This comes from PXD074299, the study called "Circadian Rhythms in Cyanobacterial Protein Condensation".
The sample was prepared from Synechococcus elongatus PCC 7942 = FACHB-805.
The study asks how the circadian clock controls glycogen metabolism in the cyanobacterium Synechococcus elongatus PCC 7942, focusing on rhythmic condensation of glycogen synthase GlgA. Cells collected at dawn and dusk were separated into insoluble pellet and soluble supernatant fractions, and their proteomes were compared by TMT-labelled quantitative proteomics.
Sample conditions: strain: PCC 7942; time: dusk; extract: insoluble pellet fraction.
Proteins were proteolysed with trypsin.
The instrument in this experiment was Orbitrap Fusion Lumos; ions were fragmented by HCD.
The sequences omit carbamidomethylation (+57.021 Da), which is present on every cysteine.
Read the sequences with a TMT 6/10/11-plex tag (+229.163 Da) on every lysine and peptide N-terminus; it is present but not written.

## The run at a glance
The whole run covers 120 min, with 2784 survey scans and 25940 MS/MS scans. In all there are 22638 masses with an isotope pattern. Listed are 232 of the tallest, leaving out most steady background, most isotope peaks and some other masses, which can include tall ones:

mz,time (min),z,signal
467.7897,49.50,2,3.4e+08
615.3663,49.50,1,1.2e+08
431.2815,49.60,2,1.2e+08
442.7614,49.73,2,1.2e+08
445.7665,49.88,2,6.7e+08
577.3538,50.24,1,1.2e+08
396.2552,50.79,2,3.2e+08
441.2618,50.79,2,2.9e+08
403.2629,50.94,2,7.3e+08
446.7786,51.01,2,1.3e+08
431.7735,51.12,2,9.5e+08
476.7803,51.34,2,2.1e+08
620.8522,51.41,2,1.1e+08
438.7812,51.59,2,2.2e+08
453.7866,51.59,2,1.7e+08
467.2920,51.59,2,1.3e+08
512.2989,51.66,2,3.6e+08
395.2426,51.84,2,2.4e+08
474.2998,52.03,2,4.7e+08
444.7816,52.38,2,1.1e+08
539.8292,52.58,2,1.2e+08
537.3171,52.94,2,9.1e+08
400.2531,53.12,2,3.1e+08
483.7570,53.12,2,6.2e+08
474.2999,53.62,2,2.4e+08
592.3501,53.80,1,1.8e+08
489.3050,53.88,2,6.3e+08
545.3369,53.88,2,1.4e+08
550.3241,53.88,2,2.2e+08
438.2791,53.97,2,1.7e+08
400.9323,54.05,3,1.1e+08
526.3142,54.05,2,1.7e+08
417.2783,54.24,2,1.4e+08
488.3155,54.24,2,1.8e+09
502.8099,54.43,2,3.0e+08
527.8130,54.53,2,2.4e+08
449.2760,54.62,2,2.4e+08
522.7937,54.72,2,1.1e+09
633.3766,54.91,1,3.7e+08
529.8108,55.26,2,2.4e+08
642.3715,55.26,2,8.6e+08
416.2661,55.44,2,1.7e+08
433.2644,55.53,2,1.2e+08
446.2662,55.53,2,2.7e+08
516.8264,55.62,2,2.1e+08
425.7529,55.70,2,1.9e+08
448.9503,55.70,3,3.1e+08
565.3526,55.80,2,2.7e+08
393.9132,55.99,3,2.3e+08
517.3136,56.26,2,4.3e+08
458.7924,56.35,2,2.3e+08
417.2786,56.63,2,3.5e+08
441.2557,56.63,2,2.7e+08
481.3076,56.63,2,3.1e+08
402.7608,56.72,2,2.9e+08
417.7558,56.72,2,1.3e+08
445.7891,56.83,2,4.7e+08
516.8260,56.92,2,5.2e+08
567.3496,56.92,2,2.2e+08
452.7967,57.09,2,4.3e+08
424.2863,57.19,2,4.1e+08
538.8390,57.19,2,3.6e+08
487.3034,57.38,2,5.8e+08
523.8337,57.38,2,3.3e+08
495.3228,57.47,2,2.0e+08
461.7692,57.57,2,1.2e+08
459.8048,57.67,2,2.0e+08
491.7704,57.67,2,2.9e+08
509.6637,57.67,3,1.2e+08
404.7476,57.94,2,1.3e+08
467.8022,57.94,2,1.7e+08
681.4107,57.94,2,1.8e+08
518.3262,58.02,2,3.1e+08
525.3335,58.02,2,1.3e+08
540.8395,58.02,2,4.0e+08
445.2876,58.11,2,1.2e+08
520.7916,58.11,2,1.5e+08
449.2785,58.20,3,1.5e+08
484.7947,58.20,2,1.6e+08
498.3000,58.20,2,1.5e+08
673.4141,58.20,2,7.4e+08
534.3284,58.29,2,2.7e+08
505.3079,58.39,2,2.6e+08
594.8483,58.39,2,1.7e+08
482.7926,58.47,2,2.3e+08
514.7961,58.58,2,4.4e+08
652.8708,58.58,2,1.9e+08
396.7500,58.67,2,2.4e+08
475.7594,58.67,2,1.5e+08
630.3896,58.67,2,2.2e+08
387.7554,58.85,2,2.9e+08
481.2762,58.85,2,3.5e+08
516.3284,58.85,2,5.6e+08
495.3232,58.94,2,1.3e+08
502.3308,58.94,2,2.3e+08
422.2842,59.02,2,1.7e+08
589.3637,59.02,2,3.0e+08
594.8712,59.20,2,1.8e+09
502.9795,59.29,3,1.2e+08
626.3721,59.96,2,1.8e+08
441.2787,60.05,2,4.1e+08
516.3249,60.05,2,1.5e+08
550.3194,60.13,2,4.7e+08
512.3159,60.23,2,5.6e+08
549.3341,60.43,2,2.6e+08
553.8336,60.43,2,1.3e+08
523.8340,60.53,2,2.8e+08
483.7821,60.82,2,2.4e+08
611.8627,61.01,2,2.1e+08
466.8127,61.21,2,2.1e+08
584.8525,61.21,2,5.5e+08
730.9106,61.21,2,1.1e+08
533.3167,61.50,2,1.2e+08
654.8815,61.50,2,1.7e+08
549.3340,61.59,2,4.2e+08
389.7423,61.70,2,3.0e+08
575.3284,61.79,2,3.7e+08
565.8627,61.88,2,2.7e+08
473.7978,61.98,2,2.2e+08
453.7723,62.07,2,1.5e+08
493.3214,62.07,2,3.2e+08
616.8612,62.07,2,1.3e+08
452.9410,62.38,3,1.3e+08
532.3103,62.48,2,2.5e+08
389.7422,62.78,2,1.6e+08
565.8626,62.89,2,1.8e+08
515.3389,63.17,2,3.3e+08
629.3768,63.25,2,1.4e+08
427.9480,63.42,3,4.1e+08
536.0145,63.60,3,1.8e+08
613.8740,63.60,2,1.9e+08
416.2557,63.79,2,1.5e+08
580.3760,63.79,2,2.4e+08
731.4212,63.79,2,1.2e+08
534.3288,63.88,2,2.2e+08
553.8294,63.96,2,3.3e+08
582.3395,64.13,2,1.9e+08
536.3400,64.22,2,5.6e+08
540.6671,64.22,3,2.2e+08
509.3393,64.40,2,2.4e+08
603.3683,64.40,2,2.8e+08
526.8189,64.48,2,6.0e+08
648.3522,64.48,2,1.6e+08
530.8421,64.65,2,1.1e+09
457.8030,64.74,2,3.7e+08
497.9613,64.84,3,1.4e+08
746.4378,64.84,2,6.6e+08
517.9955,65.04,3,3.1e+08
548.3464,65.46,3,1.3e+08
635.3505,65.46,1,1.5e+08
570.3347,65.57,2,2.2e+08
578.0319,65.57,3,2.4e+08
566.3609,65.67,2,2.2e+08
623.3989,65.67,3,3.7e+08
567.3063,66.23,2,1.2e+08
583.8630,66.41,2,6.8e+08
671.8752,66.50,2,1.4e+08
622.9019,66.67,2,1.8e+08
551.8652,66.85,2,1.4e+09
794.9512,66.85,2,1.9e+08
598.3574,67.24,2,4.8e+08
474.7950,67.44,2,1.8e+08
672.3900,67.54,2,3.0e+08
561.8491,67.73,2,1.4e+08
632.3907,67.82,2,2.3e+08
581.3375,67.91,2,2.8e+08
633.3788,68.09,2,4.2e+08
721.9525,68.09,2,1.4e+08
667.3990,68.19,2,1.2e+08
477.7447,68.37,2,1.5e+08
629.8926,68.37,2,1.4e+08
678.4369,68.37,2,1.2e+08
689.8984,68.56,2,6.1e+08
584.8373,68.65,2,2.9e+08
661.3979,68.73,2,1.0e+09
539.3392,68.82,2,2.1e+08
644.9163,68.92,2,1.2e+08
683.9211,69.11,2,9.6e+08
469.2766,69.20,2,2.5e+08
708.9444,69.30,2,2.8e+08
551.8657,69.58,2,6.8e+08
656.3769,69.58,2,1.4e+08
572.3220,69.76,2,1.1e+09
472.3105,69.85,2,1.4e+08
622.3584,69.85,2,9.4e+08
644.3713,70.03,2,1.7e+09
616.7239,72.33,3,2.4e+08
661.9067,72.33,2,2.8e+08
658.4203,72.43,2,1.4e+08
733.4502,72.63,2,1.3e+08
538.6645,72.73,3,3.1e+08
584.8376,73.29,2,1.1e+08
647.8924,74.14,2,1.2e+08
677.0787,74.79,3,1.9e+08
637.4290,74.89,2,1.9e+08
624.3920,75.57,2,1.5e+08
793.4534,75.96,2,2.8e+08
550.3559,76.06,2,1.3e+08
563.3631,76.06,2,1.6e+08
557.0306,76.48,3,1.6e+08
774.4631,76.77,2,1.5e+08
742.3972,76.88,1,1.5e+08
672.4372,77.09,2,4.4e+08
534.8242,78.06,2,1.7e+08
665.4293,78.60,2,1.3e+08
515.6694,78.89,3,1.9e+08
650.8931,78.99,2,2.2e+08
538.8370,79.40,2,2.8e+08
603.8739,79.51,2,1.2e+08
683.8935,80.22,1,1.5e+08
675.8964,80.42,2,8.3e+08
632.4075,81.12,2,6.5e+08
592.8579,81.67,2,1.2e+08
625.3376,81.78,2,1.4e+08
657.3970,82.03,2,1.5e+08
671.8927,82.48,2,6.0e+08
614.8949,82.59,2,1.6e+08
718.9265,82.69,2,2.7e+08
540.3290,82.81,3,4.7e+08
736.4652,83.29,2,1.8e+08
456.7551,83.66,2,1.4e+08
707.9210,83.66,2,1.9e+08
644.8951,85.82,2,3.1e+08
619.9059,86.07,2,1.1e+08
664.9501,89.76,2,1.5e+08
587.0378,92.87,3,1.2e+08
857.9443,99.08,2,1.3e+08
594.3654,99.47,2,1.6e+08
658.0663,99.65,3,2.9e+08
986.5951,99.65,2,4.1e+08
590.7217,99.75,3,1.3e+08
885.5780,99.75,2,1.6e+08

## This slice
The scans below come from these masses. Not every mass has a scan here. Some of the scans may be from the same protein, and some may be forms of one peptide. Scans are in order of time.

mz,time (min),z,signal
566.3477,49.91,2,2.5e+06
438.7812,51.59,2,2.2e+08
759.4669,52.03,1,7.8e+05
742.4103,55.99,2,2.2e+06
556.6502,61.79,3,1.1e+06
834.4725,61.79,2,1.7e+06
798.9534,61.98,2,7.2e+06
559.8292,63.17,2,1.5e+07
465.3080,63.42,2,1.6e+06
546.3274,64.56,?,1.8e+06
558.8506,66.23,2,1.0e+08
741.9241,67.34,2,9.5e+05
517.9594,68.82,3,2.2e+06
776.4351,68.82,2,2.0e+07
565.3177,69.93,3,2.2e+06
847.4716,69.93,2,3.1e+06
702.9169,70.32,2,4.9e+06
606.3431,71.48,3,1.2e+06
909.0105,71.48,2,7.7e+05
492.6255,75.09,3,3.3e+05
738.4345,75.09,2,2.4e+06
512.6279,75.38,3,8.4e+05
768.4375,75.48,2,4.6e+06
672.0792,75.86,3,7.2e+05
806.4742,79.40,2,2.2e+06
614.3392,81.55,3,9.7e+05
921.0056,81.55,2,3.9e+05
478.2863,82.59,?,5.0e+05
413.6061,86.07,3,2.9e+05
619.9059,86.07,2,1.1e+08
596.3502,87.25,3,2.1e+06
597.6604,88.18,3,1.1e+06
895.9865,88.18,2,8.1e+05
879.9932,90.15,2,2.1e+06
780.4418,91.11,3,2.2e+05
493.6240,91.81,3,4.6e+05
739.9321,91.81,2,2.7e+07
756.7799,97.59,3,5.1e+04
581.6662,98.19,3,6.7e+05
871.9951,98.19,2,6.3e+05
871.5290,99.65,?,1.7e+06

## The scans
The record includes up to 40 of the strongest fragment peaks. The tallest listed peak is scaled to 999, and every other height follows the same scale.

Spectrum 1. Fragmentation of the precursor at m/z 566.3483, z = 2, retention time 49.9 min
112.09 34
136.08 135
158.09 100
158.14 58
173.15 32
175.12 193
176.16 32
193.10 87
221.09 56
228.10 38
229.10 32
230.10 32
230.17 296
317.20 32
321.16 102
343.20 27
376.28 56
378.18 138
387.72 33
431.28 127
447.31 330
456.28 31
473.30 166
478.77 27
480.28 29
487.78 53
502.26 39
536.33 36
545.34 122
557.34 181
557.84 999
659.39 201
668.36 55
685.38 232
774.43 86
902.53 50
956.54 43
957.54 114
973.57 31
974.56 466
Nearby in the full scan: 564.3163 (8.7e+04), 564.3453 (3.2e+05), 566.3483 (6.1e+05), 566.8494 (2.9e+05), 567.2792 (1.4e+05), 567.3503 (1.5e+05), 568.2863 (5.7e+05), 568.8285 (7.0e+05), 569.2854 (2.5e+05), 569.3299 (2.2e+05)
Interpreted peaks: no ion series assigned
Peptide: no reliable match

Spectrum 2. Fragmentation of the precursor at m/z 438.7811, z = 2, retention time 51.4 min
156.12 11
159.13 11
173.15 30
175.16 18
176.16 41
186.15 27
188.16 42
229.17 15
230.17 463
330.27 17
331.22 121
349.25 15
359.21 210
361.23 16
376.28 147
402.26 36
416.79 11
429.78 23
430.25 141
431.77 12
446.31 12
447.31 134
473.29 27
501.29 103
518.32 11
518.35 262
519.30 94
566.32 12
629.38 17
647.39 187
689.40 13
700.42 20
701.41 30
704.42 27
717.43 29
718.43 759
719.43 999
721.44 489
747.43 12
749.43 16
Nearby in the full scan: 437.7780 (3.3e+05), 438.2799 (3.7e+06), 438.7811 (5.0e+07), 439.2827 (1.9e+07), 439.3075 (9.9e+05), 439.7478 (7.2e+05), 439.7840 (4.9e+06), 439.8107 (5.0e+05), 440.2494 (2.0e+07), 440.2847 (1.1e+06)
Interpreted peaks: no ion series assigned
Peptide: no reliable match

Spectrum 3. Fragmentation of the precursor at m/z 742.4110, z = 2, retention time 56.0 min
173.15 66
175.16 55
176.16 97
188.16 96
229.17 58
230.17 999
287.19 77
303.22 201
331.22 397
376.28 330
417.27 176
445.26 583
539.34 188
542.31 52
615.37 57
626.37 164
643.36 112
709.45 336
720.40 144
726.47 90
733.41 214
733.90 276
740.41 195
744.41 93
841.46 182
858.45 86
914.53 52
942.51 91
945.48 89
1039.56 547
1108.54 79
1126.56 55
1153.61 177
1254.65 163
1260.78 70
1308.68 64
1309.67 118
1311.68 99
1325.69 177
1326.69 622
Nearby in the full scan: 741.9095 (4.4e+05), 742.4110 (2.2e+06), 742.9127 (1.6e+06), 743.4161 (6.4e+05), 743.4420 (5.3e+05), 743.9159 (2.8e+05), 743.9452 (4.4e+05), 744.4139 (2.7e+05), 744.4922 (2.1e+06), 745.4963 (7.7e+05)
Interpreted peaks: 376.28 [y1], 539.34 [y2], 626.37 [y3], 740.41 [y4], 841.46 [y5], 942.51 [y6], 1039.56 [y7], 1153.61 [y8], 331.22 [b1], 445.26 [b2], 542.31 [b3], 643.36 [b4], 744.41 [b5], 858.45 [b6], 945.48 [b7], 1108.54 [b8], 303.22 [a1], 417.27 [a2], 615.37 [a4], 733.41 [p-H2O++], 733.90 [p-NH3++], 230.17 [intact tag]
Peptide: TNPTTNSYK, confident, 99%
Source protein: Glutamine synthetase (Synpcc7942_2156, Q31L83)

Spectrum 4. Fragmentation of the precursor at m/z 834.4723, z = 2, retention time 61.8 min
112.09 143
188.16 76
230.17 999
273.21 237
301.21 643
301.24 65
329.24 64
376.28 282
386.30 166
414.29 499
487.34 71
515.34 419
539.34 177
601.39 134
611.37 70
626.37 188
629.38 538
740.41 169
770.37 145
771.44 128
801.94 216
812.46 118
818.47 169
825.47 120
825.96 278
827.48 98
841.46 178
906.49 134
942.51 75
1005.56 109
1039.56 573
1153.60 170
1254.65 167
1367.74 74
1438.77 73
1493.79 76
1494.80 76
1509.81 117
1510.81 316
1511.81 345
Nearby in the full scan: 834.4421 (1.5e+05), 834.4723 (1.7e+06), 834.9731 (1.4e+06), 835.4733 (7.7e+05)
Relative to scan 3, the neutral mass is about 184.12 Da heavier. The peaks in common include that scan's y1, y2, y3, y4, y5, y6, y7 and y8. Shifted by that mass: that scan's b1 to 515.34 (b3 here), b2 to 629.38 (b4 here), b4 to 827.48 (b6 here).
Interpreted peaks: 376.28 [y1], 539.34 [y2], 626.37 [y3], 740.41 [y4], 841.46 [y5], 942.51 [y6], 1039.56 [y7], 1153.60 [y8], 1254.65 [y9], 1367.74 [y10], 301.21 [b1], 414.29 [b2], 515.34 [b3], 629.38 [b4], 827.48 [b6], 611.37 [b4-H2O], 273.21 [a1], 386.30 [a2], 487.34 [a3], 601.39 [a4], 825.47 [p-H2O++], 825.96 [p-NH3++], 230.17 [intact tag]
Peptide: ALTNPTTNSYK, confident, 99%
Source protein: Glutamine synthetase (Synpcc7942_2156, Q31L83)

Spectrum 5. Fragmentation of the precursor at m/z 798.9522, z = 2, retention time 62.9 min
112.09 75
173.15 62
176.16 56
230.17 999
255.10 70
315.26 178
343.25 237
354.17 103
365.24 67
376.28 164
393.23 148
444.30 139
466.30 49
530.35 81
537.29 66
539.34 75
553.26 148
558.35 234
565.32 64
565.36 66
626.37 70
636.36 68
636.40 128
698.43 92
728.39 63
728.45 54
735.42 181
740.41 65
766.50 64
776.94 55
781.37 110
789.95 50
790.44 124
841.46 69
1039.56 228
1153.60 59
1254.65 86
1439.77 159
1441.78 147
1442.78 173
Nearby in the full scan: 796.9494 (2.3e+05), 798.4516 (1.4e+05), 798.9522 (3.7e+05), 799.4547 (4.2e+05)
Against scan 4, the neutral mass is about 71.04 Da lighter. The peaks in common include that scan's y1, y2, y3, y4, y5, y7, y8 and y9. Shifted by that mass: that scan's b2 to 343.25 (b1 here), b3 to 444.30 (b2 here), b4 to 558.35 (b3 here).
Interpreted peaks: 376.28 [y1], 539.34 [y2], 626.37 [y3], 740.41 [y4], 841.46 [y5], 1039.56 [y7], 1153.60 [y8], 1254.65 [y9], 343.25 [b1], 444.30 [b2], 558.35 [b3], 315.26 [a1], 530.35 [a3], 789.95 [p-H2O++], 790.44 [p-NH3++], 230.17 [intact tag]
Peptide: LTNPTTNSYK, confident, 99%
Source protein: Glutamine synthetase (Synpcc7942_2156, Q31L83)

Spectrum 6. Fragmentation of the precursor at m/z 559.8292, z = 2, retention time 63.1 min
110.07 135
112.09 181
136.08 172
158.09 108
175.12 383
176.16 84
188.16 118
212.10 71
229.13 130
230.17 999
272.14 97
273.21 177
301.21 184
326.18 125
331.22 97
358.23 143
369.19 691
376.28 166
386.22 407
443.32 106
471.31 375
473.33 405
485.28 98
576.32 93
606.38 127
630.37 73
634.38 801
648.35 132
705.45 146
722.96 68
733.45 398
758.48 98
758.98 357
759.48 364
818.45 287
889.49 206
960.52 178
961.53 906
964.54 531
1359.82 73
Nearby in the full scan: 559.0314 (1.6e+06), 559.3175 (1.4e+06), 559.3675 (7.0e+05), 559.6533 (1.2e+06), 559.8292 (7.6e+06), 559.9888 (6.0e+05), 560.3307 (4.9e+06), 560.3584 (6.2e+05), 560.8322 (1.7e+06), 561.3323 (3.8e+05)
Interpreted peaks: 175.12 [y1], 386.22 [y4], 485.28 [y5], 648.35 [y6], 818.45 [y8], 301.21 [b1], 358.23 [b2], 471.31 [b3], 634.38 [b4], 733.45 [b5], 158.09 [y1-NH3], 272.14 [y3-NH3], 369.19 [y4-NH3], 273.21 [a1], 443.32 [a3], 606.38 [a4], 705.45 [a5], 212.10 [int(PGG)], 112.09 [imm. R-NH3], 136.08 [imm. Y], 230.17 [intact tag]
Peptide: AGLYVPGGR, confident, 99%
Source protein: Histidinol dehydrogenase (hisD, Q5MZ26)

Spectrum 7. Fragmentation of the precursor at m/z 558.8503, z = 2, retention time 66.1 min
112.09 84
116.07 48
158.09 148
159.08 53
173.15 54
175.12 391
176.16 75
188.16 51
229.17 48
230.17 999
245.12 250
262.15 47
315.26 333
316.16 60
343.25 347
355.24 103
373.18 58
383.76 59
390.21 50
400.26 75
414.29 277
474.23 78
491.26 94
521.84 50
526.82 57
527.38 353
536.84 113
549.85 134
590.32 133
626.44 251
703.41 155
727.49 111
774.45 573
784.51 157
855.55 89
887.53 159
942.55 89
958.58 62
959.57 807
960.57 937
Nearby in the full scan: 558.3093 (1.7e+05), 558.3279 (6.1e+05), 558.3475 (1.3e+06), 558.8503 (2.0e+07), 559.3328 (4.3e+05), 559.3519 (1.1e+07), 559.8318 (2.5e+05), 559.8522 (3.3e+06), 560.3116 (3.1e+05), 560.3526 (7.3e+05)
Interpreted peaks: 175.12 [y1], 262.15 [y2], 390.21 [y4], 491.26 [y5], 590.32 [y6], 703.41 [y7], 774.45 [y8], 343.25 [b1], 414.29 [b2], 527.38 [b3], 626.44 [b4], 727.49 [b5], 784.51 [b6], 855.55 [b7], 158.09 [y1-NH3], 245.12 [y2-NH3], 316.16 [y3-NH3], 373.18 [y4-NH3], 474.23 [y5-NH3], 315.26 [a1], 549.85 [p-H2O++], 159.08 [int(TG)], 112.09 [imm. R-NH3], 230.17 [intact tag]
Peptide: IALVTGASR, confident, 99%
Source protein: 3-oxoacyl-[acyl-carrier-protein] reductase (Synpcc7942_0684, Q31QF3)

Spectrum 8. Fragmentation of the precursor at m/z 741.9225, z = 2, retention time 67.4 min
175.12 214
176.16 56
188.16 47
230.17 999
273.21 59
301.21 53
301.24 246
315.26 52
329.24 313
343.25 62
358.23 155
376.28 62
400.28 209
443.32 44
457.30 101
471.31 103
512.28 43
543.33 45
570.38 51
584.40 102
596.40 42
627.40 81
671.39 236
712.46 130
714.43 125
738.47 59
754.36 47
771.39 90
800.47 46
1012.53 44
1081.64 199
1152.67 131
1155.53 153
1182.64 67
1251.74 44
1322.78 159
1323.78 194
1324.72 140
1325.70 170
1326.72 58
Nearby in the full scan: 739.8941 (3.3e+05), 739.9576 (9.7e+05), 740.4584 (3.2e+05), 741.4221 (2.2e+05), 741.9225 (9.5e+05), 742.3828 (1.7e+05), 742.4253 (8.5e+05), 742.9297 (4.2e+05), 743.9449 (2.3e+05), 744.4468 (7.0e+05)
Interpreted peaks: 175.12 [y1], 771.39 [y6], 1012.53 [y8], 1182.64 [y10], 301.21 [b1], 358.23 [b2], 471.31 [b3], 584.40 [b4], 712.46 [b5], 754.36 [y6-NH3], 273.21 [a1], 443.32 [a3], 230.17 [intact tag]
Peptide: AGLIQPGWQQR, confident, 99%
Source protein: Sulfate-binding protein (sbpA, P27366)

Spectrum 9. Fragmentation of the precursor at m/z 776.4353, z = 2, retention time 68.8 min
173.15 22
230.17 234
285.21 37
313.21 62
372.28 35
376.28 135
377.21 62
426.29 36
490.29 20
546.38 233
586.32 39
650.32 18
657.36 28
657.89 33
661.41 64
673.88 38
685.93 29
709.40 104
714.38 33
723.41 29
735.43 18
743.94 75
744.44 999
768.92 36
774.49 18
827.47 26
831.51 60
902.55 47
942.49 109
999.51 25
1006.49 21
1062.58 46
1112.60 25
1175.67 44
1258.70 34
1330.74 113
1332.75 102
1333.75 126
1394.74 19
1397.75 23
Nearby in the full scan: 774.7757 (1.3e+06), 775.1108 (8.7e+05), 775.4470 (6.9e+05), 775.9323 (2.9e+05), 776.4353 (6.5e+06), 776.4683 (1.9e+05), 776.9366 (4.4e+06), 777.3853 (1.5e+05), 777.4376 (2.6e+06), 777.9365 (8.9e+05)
Interpreted peaks: 376.28 [y1], 546.38 [y3], 661.41 [y4], 774.49 [y5], 831.51 [y6], 902.55 [y7], 1062.58 [y8], 1175.67 [y9], 377.21 [b1], 490.29 [b2], 650.32 [b3], 1006.49 [b7], 426.29 [b2-CH4SO], 586.32 [b3-CH4SO], 657.36 [b4-CH4SO], 714.38 [b5-CH4SO], 827.47 [b6-CH4SO], 942.49 [b7-CH4SO], 999.51 [b8-CH4SO], 1112.60 [b9-CH4SO], 744.44 [p-CH4SO++], 230.17 [intact tag]
Peptide: M(ox)LCAGIDGIK, confident, 99%
Source protein: Glutamine synthetase (Synpcc7942_2156, Q31L83)

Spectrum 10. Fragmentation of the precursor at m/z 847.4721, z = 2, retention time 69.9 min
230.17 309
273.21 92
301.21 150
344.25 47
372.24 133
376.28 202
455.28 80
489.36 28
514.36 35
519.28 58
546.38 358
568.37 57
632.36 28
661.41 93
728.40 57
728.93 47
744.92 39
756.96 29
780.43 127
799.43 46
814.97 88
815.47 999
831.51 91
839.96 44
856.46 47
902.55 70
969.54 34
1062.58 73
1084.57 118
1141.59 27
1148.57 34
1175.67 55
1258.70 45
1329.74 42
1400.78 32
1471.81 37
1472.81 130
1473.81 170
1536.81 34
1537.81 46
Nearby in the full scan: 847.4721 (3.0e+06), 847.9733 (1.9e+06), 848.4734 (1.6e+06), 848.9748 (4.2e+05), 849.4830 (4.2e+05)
Compared with scan 9, the neutral mass is about 142.07 Da heavier. Shared peaks include that scan's y1, y3, y4, y6, y7, y8 and y9. Shifted by that mass: scan 9's b1 to 519.28 (b3 here), b2 to 632.36 (b4 here), b7 to 1148.57 (b9 here).
Interpreted peaks: 376.28 [y1], 489.36 [y2], 546.38 [y3], 661.41 [y4], 831.51 [y6], 902.55 [y7], 1062.58 [y8], 1175.67 [y9], 301.21 [b1], 372.24 [b2], 519.28 [b3], 632.36 [b4], 1148.57 [b9], 1258.70 [y10-CH4SO], 1329.74 [y11-CH4SO], 455.28 [b3-CH4SO], 568.37 [b4-CH4SO], 728.40 [b5-CH4SO], 799.43 [b6-CH4SO], 856.46 [b7-CH4SO], 969.54 [b8-CH4SO], 1084.57 [b9-CH4SO], 1141.59 [b10-CH4SO], 273.21 [a1], 344.25 [a2], 815.47 [p-CH4SO++], 230.17 [intact tag]
Peptide: AAM(ox)LCAGIDGIK, confident, 99%
Source protein: Glutamine synthetase (Synpcc7942_2156, Q31L83)

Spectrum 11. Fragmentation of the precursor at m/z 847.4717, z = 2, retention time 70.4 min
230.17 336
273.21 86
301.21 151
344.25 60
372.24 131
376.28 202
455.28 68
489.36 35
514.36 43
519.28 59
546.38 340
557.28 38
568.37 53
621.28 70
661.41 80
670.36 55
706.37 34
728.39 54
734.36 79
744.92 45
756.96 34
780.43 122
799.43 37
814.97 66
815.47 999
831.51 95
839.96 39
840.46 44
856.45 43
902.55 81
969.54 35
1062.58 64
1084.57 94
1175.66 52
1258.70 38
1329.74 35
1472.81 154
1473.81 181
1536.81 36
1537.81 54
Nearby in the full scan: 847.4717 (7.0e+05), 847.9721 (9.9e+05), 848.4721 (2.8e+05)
The same precursor as scan 10. Recurring here: that scan's y1, y2, y3, y4, y6, y7, y8 and y9.
Interpreted peaks: 376.28 [y1], 489.36 [y2], 546.38 [y3], 661.41 [y4], 831.51 [y6], 902.55 [y7], 1062.58 [y8], 1175.66 [y9], 301.21 [b1], 372.24 [b2], 519.28 [b3], 1258.70 [y10-CH4SO], 1329.74 [y11-CH4SO], 455.28 [b3-CH4SO], 568.37 [b4-CH4SO], 728.39 [b5-CH4SO], 799.43 [b6-CH4SO], 856.45 [b7-CH4SO], 969.54 [b8-CH4SO], 1084.57 [b9-CH4SO], 273.21 [a1], 344.25 [a2], 815.47 [p-CH4SO++], 230.17 [intact tag]
Peptide: AAM(ox)LCAGIDGIK, confident, 99%
Source protein: Glutamine synthetase (Synpcc7942_2156, Q31L83)

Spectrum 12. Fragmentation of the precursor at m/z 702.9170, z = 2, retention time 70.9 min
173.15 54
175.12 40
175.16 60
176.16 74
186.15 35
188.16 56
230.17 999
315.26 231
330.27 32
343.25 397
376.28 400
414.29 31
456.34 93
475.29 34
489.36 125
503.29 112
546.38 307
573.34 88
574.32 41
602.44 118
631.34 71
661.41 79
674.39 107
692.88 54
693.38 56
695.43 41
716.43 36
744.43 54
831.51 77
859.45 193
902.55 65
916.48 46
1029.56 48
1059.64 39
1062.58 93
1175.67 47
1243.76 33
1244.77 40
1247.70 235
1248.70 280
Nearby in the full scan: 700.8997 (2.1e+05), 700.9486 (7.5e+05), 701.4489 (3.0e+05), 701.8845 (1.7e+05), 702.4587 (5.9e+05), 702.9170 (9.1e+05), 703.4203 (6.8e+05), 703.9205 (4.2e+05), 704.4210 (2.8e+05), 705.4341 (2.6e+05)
Relative to scan 9, this peptide measures about 147.04 Da lighter. Recurring here: scan 9's y1, y3, y4, y6, y7 and y8. Moved by the same mass: that scan's b2 to 343.25 (b1 here), b3 to 503.29 (b2 here), b7 to 859.45 (b6 here).
Interpreted peaks: 376.28 [y1], 489.36 [y2], 546.38 [y3], 661.41 [y4], 831.51 [y6], 902.55 [y7], 1062.58 [y8], 343.25 [b1], 503.29 [b2], 574.32 [b3], 631.34 [b4], 744.43 [b5], 859.45 [b6], 916.48 [b7], 1029.56 [b8], 315.26 [a1], 475.29 [a2], 716.43 [a5], 230.17 [intact tag]
Peptide: LCAGIDGIK, confident, 99%
Source protein: Glutamine synthetase (Synpcc7942_2156, Q31L83)

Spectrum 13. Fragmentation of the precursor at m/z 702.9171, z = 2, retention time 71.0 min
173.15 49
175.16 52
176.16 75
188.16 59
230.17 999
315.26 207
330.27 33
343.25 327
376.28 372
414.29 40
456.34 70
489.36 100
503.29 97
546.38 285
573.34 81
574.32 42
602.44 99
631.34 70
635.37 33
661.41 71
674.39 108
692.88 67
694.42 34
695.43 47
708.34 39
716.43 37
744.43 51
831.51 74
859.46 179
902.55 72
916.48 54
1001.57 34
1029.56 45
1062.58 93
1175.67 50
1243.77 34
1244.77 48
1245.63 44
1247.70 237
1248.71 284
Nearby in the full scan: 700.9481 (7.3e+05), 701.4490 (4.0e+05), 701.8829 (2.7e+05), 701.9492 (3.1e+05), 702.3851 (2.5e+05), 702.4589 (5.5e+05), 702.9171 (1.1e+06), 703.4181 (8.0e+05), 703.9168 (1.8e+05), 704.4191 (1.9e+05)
The same precursor as scan 12 and at about the same time. Shared peaks include that scan's b8, y1, y2, y3, y4, y6, y7 and y8.
Interpreted peaks: 376.28 [y1], 489.36 [y2], 546.38 [y3], 661.41 [y4], 831.51 [y6], 902.55 [y7], 1062.58 [y8], 343.25 [b1], 503.29 [b2], 574.32 [b3], 631.34 [b4], 744.43 [b5], 859.46 [b6], 916.48 [b7], 1029.56 [b8], 315.26 [a1], 716.43 [a5], 1001.57 [a8], 230.17 [intact tag]
Peptide: LCAGIDGIK, confident, 99%
Source protein: Glutamine synthetase (Synpcc7942_2156, Q31L83)

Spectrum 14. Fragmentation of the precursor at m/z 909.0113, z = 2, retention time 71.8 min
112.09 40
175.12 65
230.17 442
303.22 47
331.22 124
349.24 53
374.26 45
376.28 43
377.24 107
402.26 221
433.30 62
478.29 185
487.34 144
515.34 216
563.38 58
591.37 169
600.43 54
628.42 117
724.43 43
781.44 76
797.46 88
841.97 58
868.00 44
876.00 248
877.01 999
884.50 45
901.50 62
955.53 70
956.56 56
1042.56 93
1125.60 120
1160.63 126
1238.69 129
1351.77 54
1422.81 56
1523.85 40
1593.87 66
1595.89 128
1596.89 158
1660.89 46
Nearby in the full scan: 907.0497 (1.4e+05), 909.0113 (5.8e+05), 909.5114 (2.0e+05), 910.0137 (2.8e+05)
Interpreted peaks: 175.12 [y1], 797.46 [y8], 884.50 [y9], 955.53 [y10], 1042.56 [y11], 331.22 [b1], 402.26 [b2], 515.34 [b3], 628.42 [b4], 1125.60 [y12-CH4SO], 1238.69 [y13-CH4SO], 1351.77 [y14-CH4SO], 1422.81 [y15-CH4SO], 956.56 [b8-CH4SO], 303.22 [a1], 374.26 [a2], 487.34 [a3], 600.43 [a4], 877.01 [p-CH4SO++], 112.09 [imm. R-NH3], 230.17 [intact tag]
Peptide: TAILM(ox)SASPGQLGGLR, confident, 99%
Source protein: NADPH-dependent FMN reductase-like domain-containing protein (Synpcc7942_0543, Q31QU4)

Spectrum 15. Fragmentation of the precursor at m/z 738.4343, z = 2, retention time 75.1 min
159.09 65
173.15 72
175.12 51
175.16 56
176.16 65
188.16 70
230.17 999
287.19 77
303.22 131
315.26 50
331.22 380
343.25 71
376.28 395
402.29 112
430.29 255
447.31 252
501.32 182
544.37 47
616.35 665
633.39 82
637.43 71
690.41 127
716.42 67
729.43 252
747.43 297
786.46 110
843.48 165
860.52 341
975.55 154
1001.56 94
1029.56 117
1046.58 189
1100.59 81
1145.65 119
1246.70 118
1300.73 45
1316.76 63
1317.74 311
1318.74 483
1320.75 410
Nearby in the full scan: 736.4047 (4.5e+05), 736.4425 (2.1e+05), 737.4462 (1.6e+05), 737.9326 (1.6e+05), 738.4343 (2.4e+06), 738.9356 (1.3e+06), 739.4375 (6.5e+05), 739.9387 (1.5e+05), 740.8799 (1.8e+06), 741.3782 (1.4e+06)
Interpreted peaks: 376.28 [y1], 447.31 [y2], 633.39 [y3], 690.41 [y4], 747.43 [y5], 860.52 [y6], 975.55 [y7], 1046.58 [y8], 1145.65 [y9], 331.22 [b1], 430.29 [b2], 501.32 [b3], 616.35 [b4], 729.43 [b5], 786.46 [b6], 843.48 [b7], 1029.56 [b8], 1100.59 [b9], 303.22 [a1], 402.29 [a2], 1001.56 [a8], 159.09 [imm. W], 230.17 [intact tag]
Peptide: TVADLGGWAK, confident, 99%
Source protein: Sulfate-binding protein (sbpA, P27366)

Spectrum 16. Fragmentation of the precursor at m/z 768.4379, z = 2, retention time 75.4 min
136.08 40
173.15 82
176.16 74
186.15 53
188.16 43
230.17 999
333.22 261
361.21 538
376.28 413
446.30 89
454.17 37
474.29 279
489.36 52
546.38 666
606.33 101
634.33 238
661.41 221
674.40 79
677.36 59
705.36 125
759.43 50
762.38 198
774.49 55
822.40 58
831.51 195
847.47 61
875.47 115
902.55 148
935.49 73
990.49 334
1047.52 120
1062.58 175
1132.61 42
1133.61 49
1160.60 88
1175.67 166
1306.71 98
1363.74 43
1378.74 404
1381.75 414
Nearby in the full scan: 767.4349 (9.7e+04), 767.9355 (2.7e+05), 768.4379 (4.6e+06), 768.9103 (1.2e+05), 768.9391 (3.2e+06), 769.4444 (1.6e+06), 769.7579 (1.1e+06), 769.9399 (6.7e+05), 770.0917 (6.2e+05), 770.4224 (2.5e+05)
Against scan 9, this peptide measures about 15.99 Da lighter. The peaks in common include scan 9's y1, y3, y4, y5, y6, y7, y8 and y9. Moved by the same mass: scan 9's b1 to 361.21, b2 to 474.29, b3 to 634.33, b7 to 990.49.
Interpreted peaks: 376.28 [y1], 489.36 [y2], 546.38 [y3], 661.41 [y4], 774.49 [y5], 831.51 [y6], 902.55 [y7], 1062.58 [y8], 1175.67 [y9], 361.21 [b1], 474.29 [b2], 634.33 [b3], 705.36 [b4], 762.38 [b5], 875.47 [b6], 990.49 [b7], 1047.52 [b8], 1160.60 [b9], 333.22 [a1], 446.30 [a2], 606.33 [a3], 677.36 [a4], 847.47 [a6], 1132.61 [a9], 759.43 [p-H2O++], 230.17 [intact tag], 1133.61 [a9 isotope]
Peptide: MLCAGIDGIK, confident, 99%
Source protein: Glutamine synthetase (Synpcc7942_2156, Q31L83)

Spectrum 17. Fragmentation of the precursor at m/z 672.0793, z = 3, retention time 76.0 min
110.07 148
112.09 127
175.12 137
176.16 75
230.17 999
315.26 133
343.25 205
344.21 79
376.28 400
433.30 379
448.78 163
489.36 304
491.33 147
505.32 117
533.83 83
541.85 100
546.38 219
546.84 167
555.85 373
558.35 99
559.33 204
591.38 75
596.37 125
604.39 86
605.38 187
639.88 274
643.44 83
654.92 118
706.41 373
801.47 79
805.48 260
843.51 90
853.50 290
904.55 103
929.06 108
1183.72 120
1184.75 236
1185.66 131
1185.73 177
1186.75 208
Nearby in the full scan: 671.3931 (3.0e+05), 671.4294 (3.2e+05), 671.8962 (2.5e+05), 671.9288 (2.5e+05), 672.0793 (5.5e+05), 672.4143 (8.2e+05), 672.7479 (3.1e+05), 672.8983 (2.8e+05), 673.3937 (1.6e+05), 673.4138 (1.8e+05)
Interpreted peaks: 376.28 [y1], 433.30 [y2], 546.38 [y3], 706.41 [y4], 805.48 [y5], 904.55 [y6], 343.25 [b1], 448.78 [b6++], 505.32 [b7++], 555.85 [b8++], 605.38 [b9++], 654.92 [b10++], 546.84 [b8-H2O++], 596.37 [b9-H2O++], 315.26 [a1], 112.09 [imm. R-NH3], 230.17 [intact tag]
Peptide: LRVPSNITVVCLGK, confident, 99%
Source protein: Deoxycytidine triphosphate deaminase (Synpcc7942_1900, Q31LY9)

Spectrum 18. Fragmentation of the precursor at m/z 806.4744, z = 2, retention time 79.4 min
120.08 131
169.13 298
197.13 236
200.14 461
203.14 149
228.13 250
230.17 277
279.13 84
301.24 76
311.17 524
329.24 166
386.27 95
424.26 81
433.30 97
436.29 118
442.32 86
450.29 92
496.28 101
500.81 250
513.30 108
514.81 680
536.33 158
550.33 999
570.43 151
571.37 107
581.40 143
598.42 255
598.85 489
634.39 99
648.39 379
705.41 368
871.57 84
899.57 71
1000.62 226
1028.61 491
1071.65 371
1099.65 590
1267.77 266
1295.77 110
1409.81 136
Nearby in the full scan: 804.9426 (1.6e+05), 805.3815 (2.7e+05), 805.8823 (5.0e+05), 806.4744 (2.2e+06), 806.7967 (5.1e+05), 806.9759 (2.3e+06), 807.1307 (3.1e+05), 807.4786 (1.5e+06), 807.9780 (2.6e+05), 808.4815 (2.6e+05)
Interpreted peaks: 203.14 [y2], 513.30 [y5], 386.27 [b1], 598.42 [b3], 899.57 [b6], 450.29 [b6++], 1028.61 [b7], 514.81 [b7++], 1099.65 [b8], 550.33 [b8++], 598.85 [b9++], 1295.77 [b10], 648.39 [b10++], 1409.81 [b11], 705.41 [b11++], 496.28 [y5-NH3], 581.40 [b3-NH3], 570.43 [a3], 871.57 [a6], 1000.62 [a7], 1071.65 [a8], 1267.77 [a10], 169.13 [int(VP-CO)], 197.13 [int(VP)], 200.14 [int(NL-CO)], 228.13 [int(NL)], 311.17 [int(PVN)], 424.26 [int(PVNL)], 120.08 [imm. F], 230.17 [intact tag]
Peptide: RLVPGFEAPVNLA, confident, 99%
Source protein: Glutamine synthetase (Synpcc7942_2156, Q31L83)

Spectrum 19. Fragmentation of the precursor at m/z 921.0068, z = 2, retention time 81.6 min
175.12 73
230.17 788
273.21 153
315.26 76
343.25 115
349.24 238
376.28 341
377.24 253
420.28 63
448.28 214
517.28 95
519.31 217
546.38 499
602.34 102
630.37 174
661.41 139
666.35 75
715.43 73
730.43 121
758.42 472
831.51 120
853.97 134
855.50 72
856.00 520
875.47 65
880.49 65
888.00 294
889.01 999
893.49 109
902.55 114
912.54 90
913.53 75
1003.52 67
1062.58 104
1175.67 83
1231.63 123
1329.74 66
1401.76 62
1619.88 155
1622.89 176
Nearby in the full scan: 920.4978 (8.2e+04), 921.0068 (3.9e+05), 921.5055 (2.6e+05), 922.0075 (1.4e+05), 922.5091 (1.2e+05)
Relative to scan 10, the neutral mass is about 147.07 Da heavier. Shared peaks include scan 10's y1, y3, y4, y6, y7, y8 and y9. Moved by the same mass: scan 10's b1 to 448.28 (b2 here), b2 to 519.31 (b3 here), b3 to 666.35 (b4 here).
Interpreted peaks: 376.28 [y1], 546.38 [y3], 661.41 [y4], 831.51 [y6], 902.55 [y7], 1062.58 [y8], 1175.67 [y9], 377.24 [b1], 448.28 [b2], 519.31 [b3], 666.35 [b4], 1329.74 [y11-CH4SO], 602.34 [b4-CH4SO], 715.43 [b5-CH4SO], 875.47 [b6-CH4SO], 1003.52 [b8-CH4SO], 1231.63 [b10-CH4SO], 349.24 [a1], 420.28 [a2], 889.01 [p-CH4SO++], 230.17 [intact tag]
Peptide: FAAM(ox)LCAGIDGIK, confident, 99%
Source protein: Glutamine synthetase (Synpcc7942_2156, Q31L83)

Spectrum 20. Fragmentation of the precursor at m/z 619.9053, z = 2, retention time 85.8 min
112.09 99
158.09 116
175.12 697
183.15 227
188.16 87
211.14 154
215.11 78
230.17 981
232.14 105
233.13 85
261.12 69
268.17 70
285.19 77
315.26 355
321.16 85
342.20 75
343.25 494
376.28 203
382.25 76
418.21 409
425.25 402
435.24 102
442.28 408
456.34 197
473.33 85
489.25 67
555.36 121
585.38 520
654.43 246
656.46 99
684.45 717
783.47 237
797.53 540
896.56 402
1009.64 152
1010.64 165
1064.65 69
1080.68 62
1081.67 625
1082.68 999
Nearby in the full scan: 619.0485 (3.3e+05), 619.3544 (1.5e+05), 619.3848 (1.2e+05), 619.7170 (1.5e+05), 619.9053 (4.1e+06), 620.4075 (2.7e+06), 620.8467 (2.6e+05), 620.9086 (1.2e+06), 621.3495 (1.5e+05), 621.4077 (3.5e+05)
Interpreted peaks: 175.12 [y1], 232.14 [y2], 442.28 [y4], 555.36 [y5], 654.43 [y6], 783.47 [y7], 896.56 [y8], 343.25 [b1], 456.34 [b2], 585.38 [b3], 684.45 [b4], 797.53 [b5], 158.09 [y1-NH3], 215.11 [y2-NH3], 425.25 [y4-NH3], 315.26 [a1], 656.46 [a4], 183.15 [int(IP-CO)], 211.14 [int(IP)], 268.17 [int(PLG)], 342.20 [int(LEV)], 112.09 [imm. R-NH3], 230.17 [intact tag]
Peptide: LLEVIPLGR, confident, 99%
Source protein: 3-oxoacyl-[acyl-carrier-protein] reductase (Synpcc7942_0684, Q31QF3)

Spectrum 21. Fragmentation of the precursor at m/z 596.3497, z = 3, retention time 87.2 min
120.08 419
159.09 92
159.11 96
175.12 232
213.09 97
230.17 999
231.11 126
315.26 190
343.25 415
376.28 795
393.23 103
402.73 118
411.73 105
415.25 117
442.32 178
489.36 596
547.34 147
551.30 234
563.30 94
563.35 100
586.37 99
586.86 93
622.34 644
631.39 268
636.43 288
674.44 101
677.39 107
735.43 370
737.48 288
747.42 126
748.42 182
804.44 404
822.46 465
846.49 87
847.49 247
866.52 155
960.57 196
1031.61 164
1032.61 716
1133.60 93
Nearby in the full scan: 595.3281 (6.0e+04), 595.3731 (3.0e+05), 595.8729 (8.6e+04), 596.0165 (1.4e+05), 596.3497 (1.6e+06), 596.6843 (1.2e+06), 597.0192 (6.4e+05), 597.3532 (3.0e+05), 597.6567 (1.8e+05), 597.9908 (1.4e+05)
Interpreted peaks: 376.28 [y1], 489.36 [y2], 636.43 [y3], 737.48 [y4], 866.52 [y5], 393.23 [b1], 551.30 [b3], 622.34 [b4], 735.43 [b5], 822.46 [b6], 804.44 [b6-H2O], 1133.60 [b9-H2O], 120.08 [imm. F], 230.17 [intact tag]
Peptide: YASALSVETFLK, confident, 99%
Source protein: Histidinol dehydrogenase (hisD, Q5MZ26)

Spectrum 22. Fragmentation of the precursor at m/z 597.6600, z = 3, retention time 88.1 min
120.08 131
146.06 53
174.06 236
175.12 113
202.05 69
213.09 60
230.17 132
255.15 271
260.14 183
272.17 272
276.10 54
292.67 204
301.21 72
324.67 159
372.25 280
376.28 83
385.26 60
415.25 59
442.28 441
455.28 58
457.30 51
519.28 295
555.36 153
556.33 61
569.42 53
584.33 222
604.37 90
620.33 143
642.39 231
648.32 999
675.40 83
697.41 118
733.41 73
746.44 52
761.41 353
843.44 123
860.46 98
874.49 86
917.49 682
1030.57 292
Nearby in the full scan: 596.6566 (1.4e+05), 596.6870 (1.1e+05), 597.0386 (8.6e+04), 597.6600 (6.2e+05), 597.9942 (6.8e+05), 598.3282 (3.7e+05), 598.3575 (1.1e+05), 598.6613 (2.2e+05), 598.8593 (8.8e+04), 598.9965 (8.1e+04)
Interpreted peaks: 175.12 [y1], 272.17 [y2], 385.26 [y3], 442.28 [y4], 555.36 [y5], 642.39 [y6], 860.46 [y7], 917.49 [y8], 1030.57 [y9], 301.21 [b1], 372.25 [b2], 519.28 [b3], 648.32 [b4], 761.41 [b5], 874.49 [b6], 255.15 [y2-NH3], 843.44 [y7-NH3], 455.28 [b3-CH4SO], 584.33 [b4-CH4SO], 697.41 [b5-CH4SO], 620.33 [a4], 733.41 [a5], 276.10 [int(GW(diox))], 230.17 [intact tag]
Peptide: AAM(ox)ELLGW(diox)SIGLPR, probable, 90%
Source protein: 4-hydroxy-tetrahydrodipicolinate synthase (dapA, Q31M42)

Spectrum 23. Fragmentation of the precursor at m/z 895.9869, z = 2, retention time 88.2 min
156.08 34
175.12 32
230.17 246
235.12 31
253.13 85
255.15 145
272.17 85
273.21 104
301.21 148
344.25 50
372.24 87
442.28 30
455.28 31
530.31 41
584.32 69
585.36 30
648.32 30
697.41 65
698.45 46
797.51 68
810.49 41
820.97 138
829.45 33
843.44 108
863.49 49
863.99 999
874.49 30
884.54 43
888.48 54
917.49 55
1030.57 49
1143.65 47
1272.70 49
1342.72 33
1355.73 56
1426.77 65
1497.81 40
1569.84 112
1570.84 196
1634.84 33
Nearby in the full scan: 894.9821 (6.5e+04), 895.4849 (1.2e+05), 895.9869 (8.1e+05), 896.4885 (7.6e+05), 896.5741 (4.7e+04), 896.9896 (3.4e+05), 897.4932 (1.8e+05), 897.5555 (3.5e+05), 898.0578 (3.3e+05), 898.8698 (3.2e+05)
Same neutral mass as scan 22, at another charge and at about the same time. Shared peaks include scan 22's b2, b4, b6, y1, y2, y4, y8 and y9.
Interpreted peaks: 175.12 [y1], 272.17 [y2], 442.28 [y4], 917.49 [y8], 1030.57 [y9], 1143.65 [y10], 1272.70 [y11], 301.21 [b1], 372.24 [b2], 648.32 [b4], 874.49 [b6], 255.15 [y2-NH3], 843.44 [y7-NH3], 1355.73 [y12-CH4SO], 1426.77 [y13-CH4SO], 455.28 [b3-CH4SO], 584.32 [b4-CH4SO], 697.41 [b5-CH4SO], 810.49 [b6-CH4SO], 1342.72 [b11-CH4SO], 273.21 [a1], 344.25 [a2], 863.99 [p-CH4SO++], 230.17 [intact tag]
Peptide: AAM(ox)ELLGW(diox)SIGLPR, probable, 85%
Source protein: 4-hydroxy-tetrahydrodipicolinate synthase (dapA, Q31M42)

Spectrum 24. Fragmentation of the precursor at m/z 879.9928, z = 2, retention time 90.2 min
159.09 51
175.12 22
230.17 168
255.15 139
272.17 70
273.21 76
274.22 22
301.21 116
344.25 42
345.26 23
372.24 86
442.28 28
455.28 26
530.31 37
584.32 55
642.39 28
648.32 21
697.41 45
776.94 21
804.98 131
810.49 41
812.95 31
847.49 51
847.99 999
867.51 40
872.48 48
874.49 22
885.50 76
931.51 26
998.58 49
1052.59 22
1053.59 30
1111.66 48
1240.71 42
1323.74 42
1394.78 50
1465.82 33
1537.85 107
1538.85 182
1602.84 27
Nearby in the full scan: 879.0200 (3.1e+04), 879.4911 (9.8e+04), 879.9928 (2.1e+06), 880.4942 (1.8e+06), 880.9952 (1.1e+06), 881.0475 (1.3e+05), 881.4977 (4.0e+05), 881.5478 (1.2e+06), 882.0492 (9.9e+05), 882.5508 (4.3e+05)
Relative to scan 22, this peptide measures about 31.99 Da lighter. The peaks in common include that scan's b1, b2, b4, b6, y1, y2, y4 and y6. Shifted by that mass: scan 22's y8 to 885.50, y9 to 998.58.
Interpreted peaks: 175.12 [y1], 272.17 [y2], 442.28 [y4], 642.39 [y6], 885.50 [y8], 998.58 [y9], 1111.66 [y10], 1240.71 [y11], 301.21 [b1], 372.24 [b2], 648.32 [b4], 874.49 [b6], 931.51 [b7], 255.15 [y2-NH3], 1323.74 [y12-CH4SO], 1394.78 [y13-CH4SO], 455.28 [b3-CH4SO], 584.32 [b4-CH4SO], 697.41 [b5-CH4SO], 810.49 [b6-CH4SO], 867.51 [b7-CH4SO], 1053.59 [b8-CH4SO], 273.21 [a1], 344.25 [a2], 847.99 [p-CH4SO++], 159.09 [imm. W], 230.17 [intact tag], 274.22 [a1 isotope]
Peptide: AAM(ox)ELLGWSIGLPR, confident, 99%
Source protein: 4-hydroxy-tetrahydrodipicolinate synthase (dapA, Q31M42)

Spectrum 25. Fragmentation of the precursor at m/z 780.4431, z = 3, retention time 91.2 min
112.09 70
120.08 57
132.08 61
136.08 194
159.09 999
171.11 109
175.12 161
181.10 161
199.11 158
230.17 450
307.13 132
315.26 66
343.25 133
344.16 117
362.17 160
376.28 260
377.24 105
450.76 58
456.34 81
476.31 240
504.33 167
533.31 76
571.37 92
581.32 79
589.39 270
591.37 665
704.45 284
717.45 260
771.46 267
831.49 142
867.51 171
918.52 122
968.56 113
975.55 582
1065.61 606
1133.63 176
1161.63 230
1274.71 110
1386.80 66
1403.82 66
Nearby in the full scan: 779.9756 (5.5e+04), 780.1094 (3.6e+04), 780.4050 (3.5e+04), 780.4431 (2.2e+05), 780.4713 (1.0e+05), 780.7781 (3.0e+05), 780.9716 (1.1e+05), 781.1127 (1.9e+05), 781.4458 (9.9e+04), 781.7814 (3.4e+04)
Interpreted peaks: 376.28 [y1], 504.33 [y2], 591.37 [y3], 704.45 [y4], 867.51 [y5], 968.56 [y6], 1065.61 [y7], 533.31 [y7++], 377.24 [b1], 476.31 [b2], 589.39 [b3], 717.45 [b4], 831.49 [b5], 918.52 [b6], 975.55 [b7], 1161.63 [b8], 1274.71 [b9], 1133.63 [a8], 171.11 [int(PT-CO)], 181.10 [int(PT-H2O)], 199.11 [int(PT)], 344.16 [int(PTY-H2O)], 362.17 [int(PTY)], 120.08 [imm. F], 136.08 [imm. Y], 159.09 [imm. W], 230.17 [intact tag]
Peptide: FVLQNSGWLPTYISQK, confident, 99%
Source protein: Peptidase M14, carboxypeptidase A (SEC0015, Q8KPU3)

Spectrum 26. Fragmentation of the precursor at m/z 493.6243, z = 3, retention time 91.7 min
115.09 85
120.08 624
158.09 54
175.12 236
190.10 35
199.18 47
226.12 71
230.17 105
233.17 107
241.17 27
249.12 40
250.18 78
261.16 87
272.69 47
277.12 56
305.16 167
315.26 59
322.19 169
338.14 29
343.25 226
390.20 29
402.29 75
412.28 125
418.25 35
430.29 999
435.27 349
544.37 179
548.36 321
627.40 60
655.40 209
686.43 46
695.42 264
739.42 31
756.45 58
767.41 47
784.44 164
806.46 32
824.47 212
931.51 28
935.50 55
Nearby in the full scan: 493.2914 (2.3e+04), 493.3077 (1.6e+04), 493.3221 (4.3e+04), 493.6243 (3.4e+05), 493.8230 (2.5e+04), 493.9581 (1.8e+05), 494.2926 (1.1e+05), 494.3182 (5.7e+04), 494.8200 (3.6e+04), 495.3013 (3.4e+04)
Interpreted peaks: 175.12 [y1], 322.19 [y2], 435.27 [y3], 548.36 [y4], 695.42 [y5], 824.47 [y6], 343.25 [b1], 430.29 [b2], 655.40 [b4], 784.44 [b5], 931.51 [b6], 158.09 [y1-NH3], 305.16 [y2-NH3], 418.25 [y3-NH3], 806.46 [y6-H2O], 935.50 [y7-NH3], 412.28 [b2-H2O], 767.41 [b5-NH3], 315.26 [a1], 402.29 [a2], 627.40 [a4], 756.45 [a5], 226.12 [int(PQ)], 233.17 [int(FL-CO)], 249.12 [int(EF-CO)], 261.16 [int(FL)], 277.12 [int(EF)], 390.20 [int(EFL)], 120.08 [imm. F], 230.17 [intact tag]
Peptide: LSPQEFLIFR, confident, 99%
Source protein: Deoxycytidine triphosphate deaminase (Synpcc7942_1900, Q31LY9)

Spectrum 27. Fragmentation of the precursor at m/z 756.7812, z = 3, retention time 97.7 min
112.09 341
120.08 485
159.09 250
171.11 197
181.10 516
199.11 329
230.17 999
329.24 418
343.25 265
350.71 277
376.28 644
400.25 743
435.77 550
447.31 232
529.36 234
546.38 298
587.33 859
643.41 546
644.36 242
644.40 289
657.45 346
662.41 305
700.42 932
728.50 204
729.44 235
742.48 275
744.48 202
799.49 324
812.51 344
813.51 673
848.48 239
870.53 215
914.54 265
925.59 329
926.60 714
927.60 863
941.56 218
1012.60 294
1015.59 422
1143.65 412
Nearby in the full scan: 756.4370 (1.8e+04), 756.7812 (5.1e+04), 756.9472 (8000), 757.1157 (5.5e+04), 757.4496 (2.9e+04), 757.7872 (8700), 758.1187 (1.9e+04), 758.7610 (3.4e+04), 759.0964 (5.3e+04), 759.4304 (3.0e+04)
Interpreted peaks: 914.54 [y9], 1015.59 [y10], 1143.65 [y11], 587.33 [b4], 700.42 [b5], 799.49 [b6], 870.53 [b7], 941.56 [b8], 1012.60 [b9], 112.09 [imm. R-NH3], 230.17 [intact tag]
Peptide: GATQIVAAALQTNVATAILGR, confident, 99%
Source protein: Small GTP-binding protein domain (Synpcc7942_1709, Q31MI0)
Probably co-isolated: VIGYWFTIGQESPLAK, charge 3, m/z 756.43; its peaks: 376.28 [y1], 447.31 [y2], 657.45 [y4], 662.41 [b4], 744.48 [y5], 848.48 [b5]

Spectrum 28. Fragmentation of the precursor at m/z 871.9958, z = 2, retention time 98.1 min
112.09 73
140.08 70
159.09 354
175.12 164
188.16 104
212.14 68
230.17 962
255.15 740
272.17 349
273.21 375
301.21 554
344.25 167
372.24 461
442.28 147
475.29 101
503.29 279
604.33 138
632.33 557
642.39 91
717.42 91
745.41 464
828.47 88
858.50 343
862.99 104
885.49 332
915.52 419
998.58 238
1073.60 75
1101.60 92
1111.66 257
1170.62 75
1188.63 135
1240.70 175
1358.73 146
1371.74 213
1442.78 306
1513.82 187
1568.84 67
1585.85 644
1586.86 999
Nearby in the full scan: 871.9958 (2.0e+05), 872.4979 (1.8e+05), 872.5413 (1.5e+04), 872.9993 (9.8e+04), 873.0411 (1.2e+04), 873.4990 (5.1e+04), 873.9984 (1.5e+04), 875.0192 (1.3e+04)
Against scan 24, this peptide measures about 15.99 Da lighter. The peaks in common include that scan's y1, y2, y4, y6, y8, y9, y10 and y11. Shifted by that mass: scan 24's b4 to 632.33, b6 to 858.50, b7 to 915.52.
Interpreted peaks: 175.12 [y1], 272.17 [y2], 442.28 [y4], 642.39 [y6], 828.47 [y7], 885.49 [y8], 998.58 [y9], 1111.66 [y10], 1240.70 [y11], 1371.74 [y12], 1442.78 [y13], 301.21 [b1], 372.24 [b2], 503.29 [b3], 632.33 [b4], 745.41 [b5], 858.50 [b6], 915.52 [b7], 1101.60 [b8], 1188.63 [b9], 1358.73 [b11], 255.15 [y2-NH3], 1170.62 [b9-H2O], 273.21 [a1], 344.25 [a2], 475.29 [a3], 604.33 [a4], 717.42 [a5], 1073.60 [a8], 862.99 [p-H2O++], 112.09 [imm. R-NH3], 159.09 [imm. W], 230.17 [intact tag]
Peptide: AAMELLGWSIGLPR, confident, 99%
Source protein: 4-hydroxy-tetrahydrodipicolinate synthase (dapA, Q31M42)

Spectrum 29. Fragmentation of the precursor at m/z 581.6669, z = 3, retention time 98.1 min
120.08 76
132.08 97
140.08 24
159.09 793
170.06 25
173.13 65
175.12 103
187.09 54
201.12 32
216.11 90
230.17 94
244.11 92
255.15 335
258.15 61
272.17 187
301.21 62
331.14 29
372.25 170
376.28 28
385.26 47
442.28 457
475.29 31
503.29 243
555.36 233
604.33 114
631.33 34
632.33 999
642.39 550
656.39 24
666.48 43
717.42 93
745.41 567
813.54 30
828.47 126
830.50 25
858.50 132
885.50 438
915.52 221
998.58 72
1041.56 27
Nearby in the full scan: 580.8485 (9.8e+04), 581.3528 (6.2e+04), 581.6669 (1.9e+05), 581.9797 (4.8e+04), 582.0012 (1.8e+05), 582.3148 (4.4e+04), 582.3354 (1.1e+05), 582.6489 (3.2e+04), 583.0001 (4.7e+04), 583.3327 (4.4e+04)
The same neutral mass as scan 28, at another charge and at about the same time. The peaks in common include that scan's b7, y1, y2, y4, y6, y7, y8 and y9.
Interpreted peaks: 175.12 [y1], 272.17 [y2], 385.26 [y3], 442.28 [y4], 555.36 [y5], 642.39 [y6], 828.47 [y7], 885.50 [y8], 998.58 [y9], 301.21 [b1], 372.25 [b2], 503.29 [b3], 632.33 [b4], 745.41 [b5], 858.50 [b6], 915.52 [b7], 255.15 [y2-NH3], 475.29 [a3], 604.33 [a4], 717.42 [a5], 830.50 [a6], 173.13 [int(SI-CO)], 201.12 [int(SI)], 216.11 [int(GW-CO)], 244.11 [int(GW)], 258.15 [int(SIG)], 331.14 [int(GWS)], 159.09 [imm. W], 230.17 [intact tag]
Peptide: AAMELLGWSIGLPR, confident, 99%
Source protein: 4-hydroxy-tetrahydrodipicolinate synthase (dapA, Q31M42)

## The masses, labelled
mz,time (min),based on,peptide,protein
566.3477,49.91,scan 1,unlabelled,-
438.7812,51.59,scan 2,unlabelled,-
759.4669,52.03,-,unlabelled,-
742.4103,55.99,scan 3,TNPTTNSYK,Glutamine synthetase (Q31L83)
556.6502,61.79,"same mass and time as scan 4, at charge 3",ALTNPTTNSYK,Glutamine synthetase (Q31L83)
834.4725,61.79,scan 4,ALTNPTTNSYK,Glutamine synthetase (Q31L83)
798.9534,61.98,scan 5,LTNPTTNSYK,Glutamine synthetase (Q31L83)
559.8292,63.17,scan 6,AGLYVPGGR,hisD
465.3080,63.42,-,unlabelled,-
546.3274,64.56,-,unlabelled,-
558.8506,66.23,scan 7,IALVTGASR,3-oxoacyl-[acyl-carrier-protein] reductase (Q31QF3)
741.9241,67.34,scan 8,AGLIQPGWQQR,sbpA
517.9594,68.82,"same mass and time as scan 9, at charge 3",M(ox)LCAGIDGIK,Glutamine synthetase (Q31L83)
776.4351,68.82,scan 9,M(ox)LCAGIDGIK,Glutamine synthetase (Q31L83)
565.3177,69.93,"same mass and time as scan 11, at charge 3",AAM(ox)LCAGIDGIK,Glutamine synthetase (Q31L83)
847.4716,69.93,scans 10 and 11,AAM(ox)LCAGIDGIK,Glutamine synthetase (Q31L83)
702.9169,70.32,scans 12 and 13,LCAGIDGIK,Glutamine synthetase (Q31L83)
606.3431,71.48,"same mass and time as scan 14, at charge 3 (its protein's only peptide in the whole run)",TAILM(ox)SASPGQLGGLR,NADPH-dependent FMN reductase-like domain-containing protein (Q31QU4) (rests on one peptide)
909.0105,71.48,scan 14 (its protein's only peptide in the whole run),TAILM(ox)SASPGQLGGLR,NADPH-dependent FMN reductase-like domain-containing protein (Q31QU4) (rests on one peptide)
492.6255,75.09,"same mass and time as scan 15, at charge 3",TVADLGGWAK,sbpA
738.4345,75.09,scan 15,TVADLGGWAK,sbpA
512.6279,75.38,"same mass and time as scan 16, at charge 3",MLCAGIDGIK,Glutamine synthetase (Q31L83)
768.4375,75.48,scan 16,MLCAGIDGIK,Glutamine synthetase (Q31L83)
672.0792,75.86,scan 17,LRVPSNITVVCLGK,Deoxycytidine triphosphate deaminase (Q31LY9)
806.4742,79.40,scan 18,RLVPGFEAPVNLA,Glutamine synthetase (Q31L83)
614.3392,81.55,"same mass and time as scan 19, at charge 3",FAAM(ox)LCAGIDGIK,Glutamine synthetase (Q31L83)
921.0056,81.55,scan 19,FAAM(ox)LCAGIDGIK,Glutamine synthetase (Q31L83)
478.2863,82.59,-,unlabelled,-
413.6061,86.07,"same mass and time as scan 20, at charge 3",LLEVIPLGR,3-oxoacyl-[acyl-carrier-protein] reductase (Q31QF3)
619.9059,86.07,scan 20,LLEVIPLGR,3-oxoacyl-[acyl-carrier-protein] reductase (Q31QF3)
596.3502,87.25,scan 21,YASALSVETFLK,hisD
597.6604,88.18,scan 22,AAM(ox)ELLGW(diox)SIGLPR,dapA
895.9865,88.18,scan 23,AAM(ox)ELLGW(diox)SIGLPR,dapA
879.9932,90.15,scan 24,AAM(ox)ELLGWSIGLPR,dapA
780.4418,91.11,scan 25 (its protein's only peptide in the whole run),FVLQNSGWLPTYISQK,"Peptidase M14, carboxypeptidase A (Q8KPU3) (rests on one peptide)"
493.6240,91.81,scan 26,LSPQEFLIFR,Deoxycytidine triphosphate deaminase (Q31LY9)
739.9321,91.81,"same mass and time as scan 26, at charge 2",LSPQEFLIFR,Deoxycytidine triphosphate deaminase (Q31LY9)
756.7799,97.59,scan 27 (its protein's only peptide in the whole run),GATQIVAAALQTNVATAILGR,Small GTP-binding protein domain (Q31MI0) (rests on one peptide)
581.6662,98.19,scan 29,AAMELLGWSIGLPR,dapA
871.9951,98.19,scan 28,AAMELLGWSIGLPR,dapA
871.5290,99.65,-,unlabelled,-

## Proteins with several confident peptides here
- Scans 3, 4, 5, 9, 10, 11, 12, 13, 16, 18 and 19: 8 peptides of Glutamine synthetase (Synpcc7942_2156, Q31L83). These scans cover residues 313-336 and 375-387 of its 473 residues.
- Scans 6 and 21: 2 peptides of Histidinol dehydrogenase (hisD, Q5MZ26). These scans cover residues 127-135 and 379-390 of its 434 residues.
- Scans 7 and 20: 2 peptides of 3-oxoacyl-[acyl-carrier-protein] reductase (Synpcc7942_0684, Q31QF3). These scans cover residues 10-18 and 204-212 of its 249 residues.
- Scans 8 and 15: 2 peptides of Sulfate-binding protein (sbpA, P27366). These scans cover residues 114-124 and 319-328 of its 350 residues.
- Scans 17 and 26: 2 peptides of Deoxycytidine triphosphate deaminase (Synpcc7942_1900, Q31LY9). These scans cover residues 47-56 and 103-116 of its 193 residues.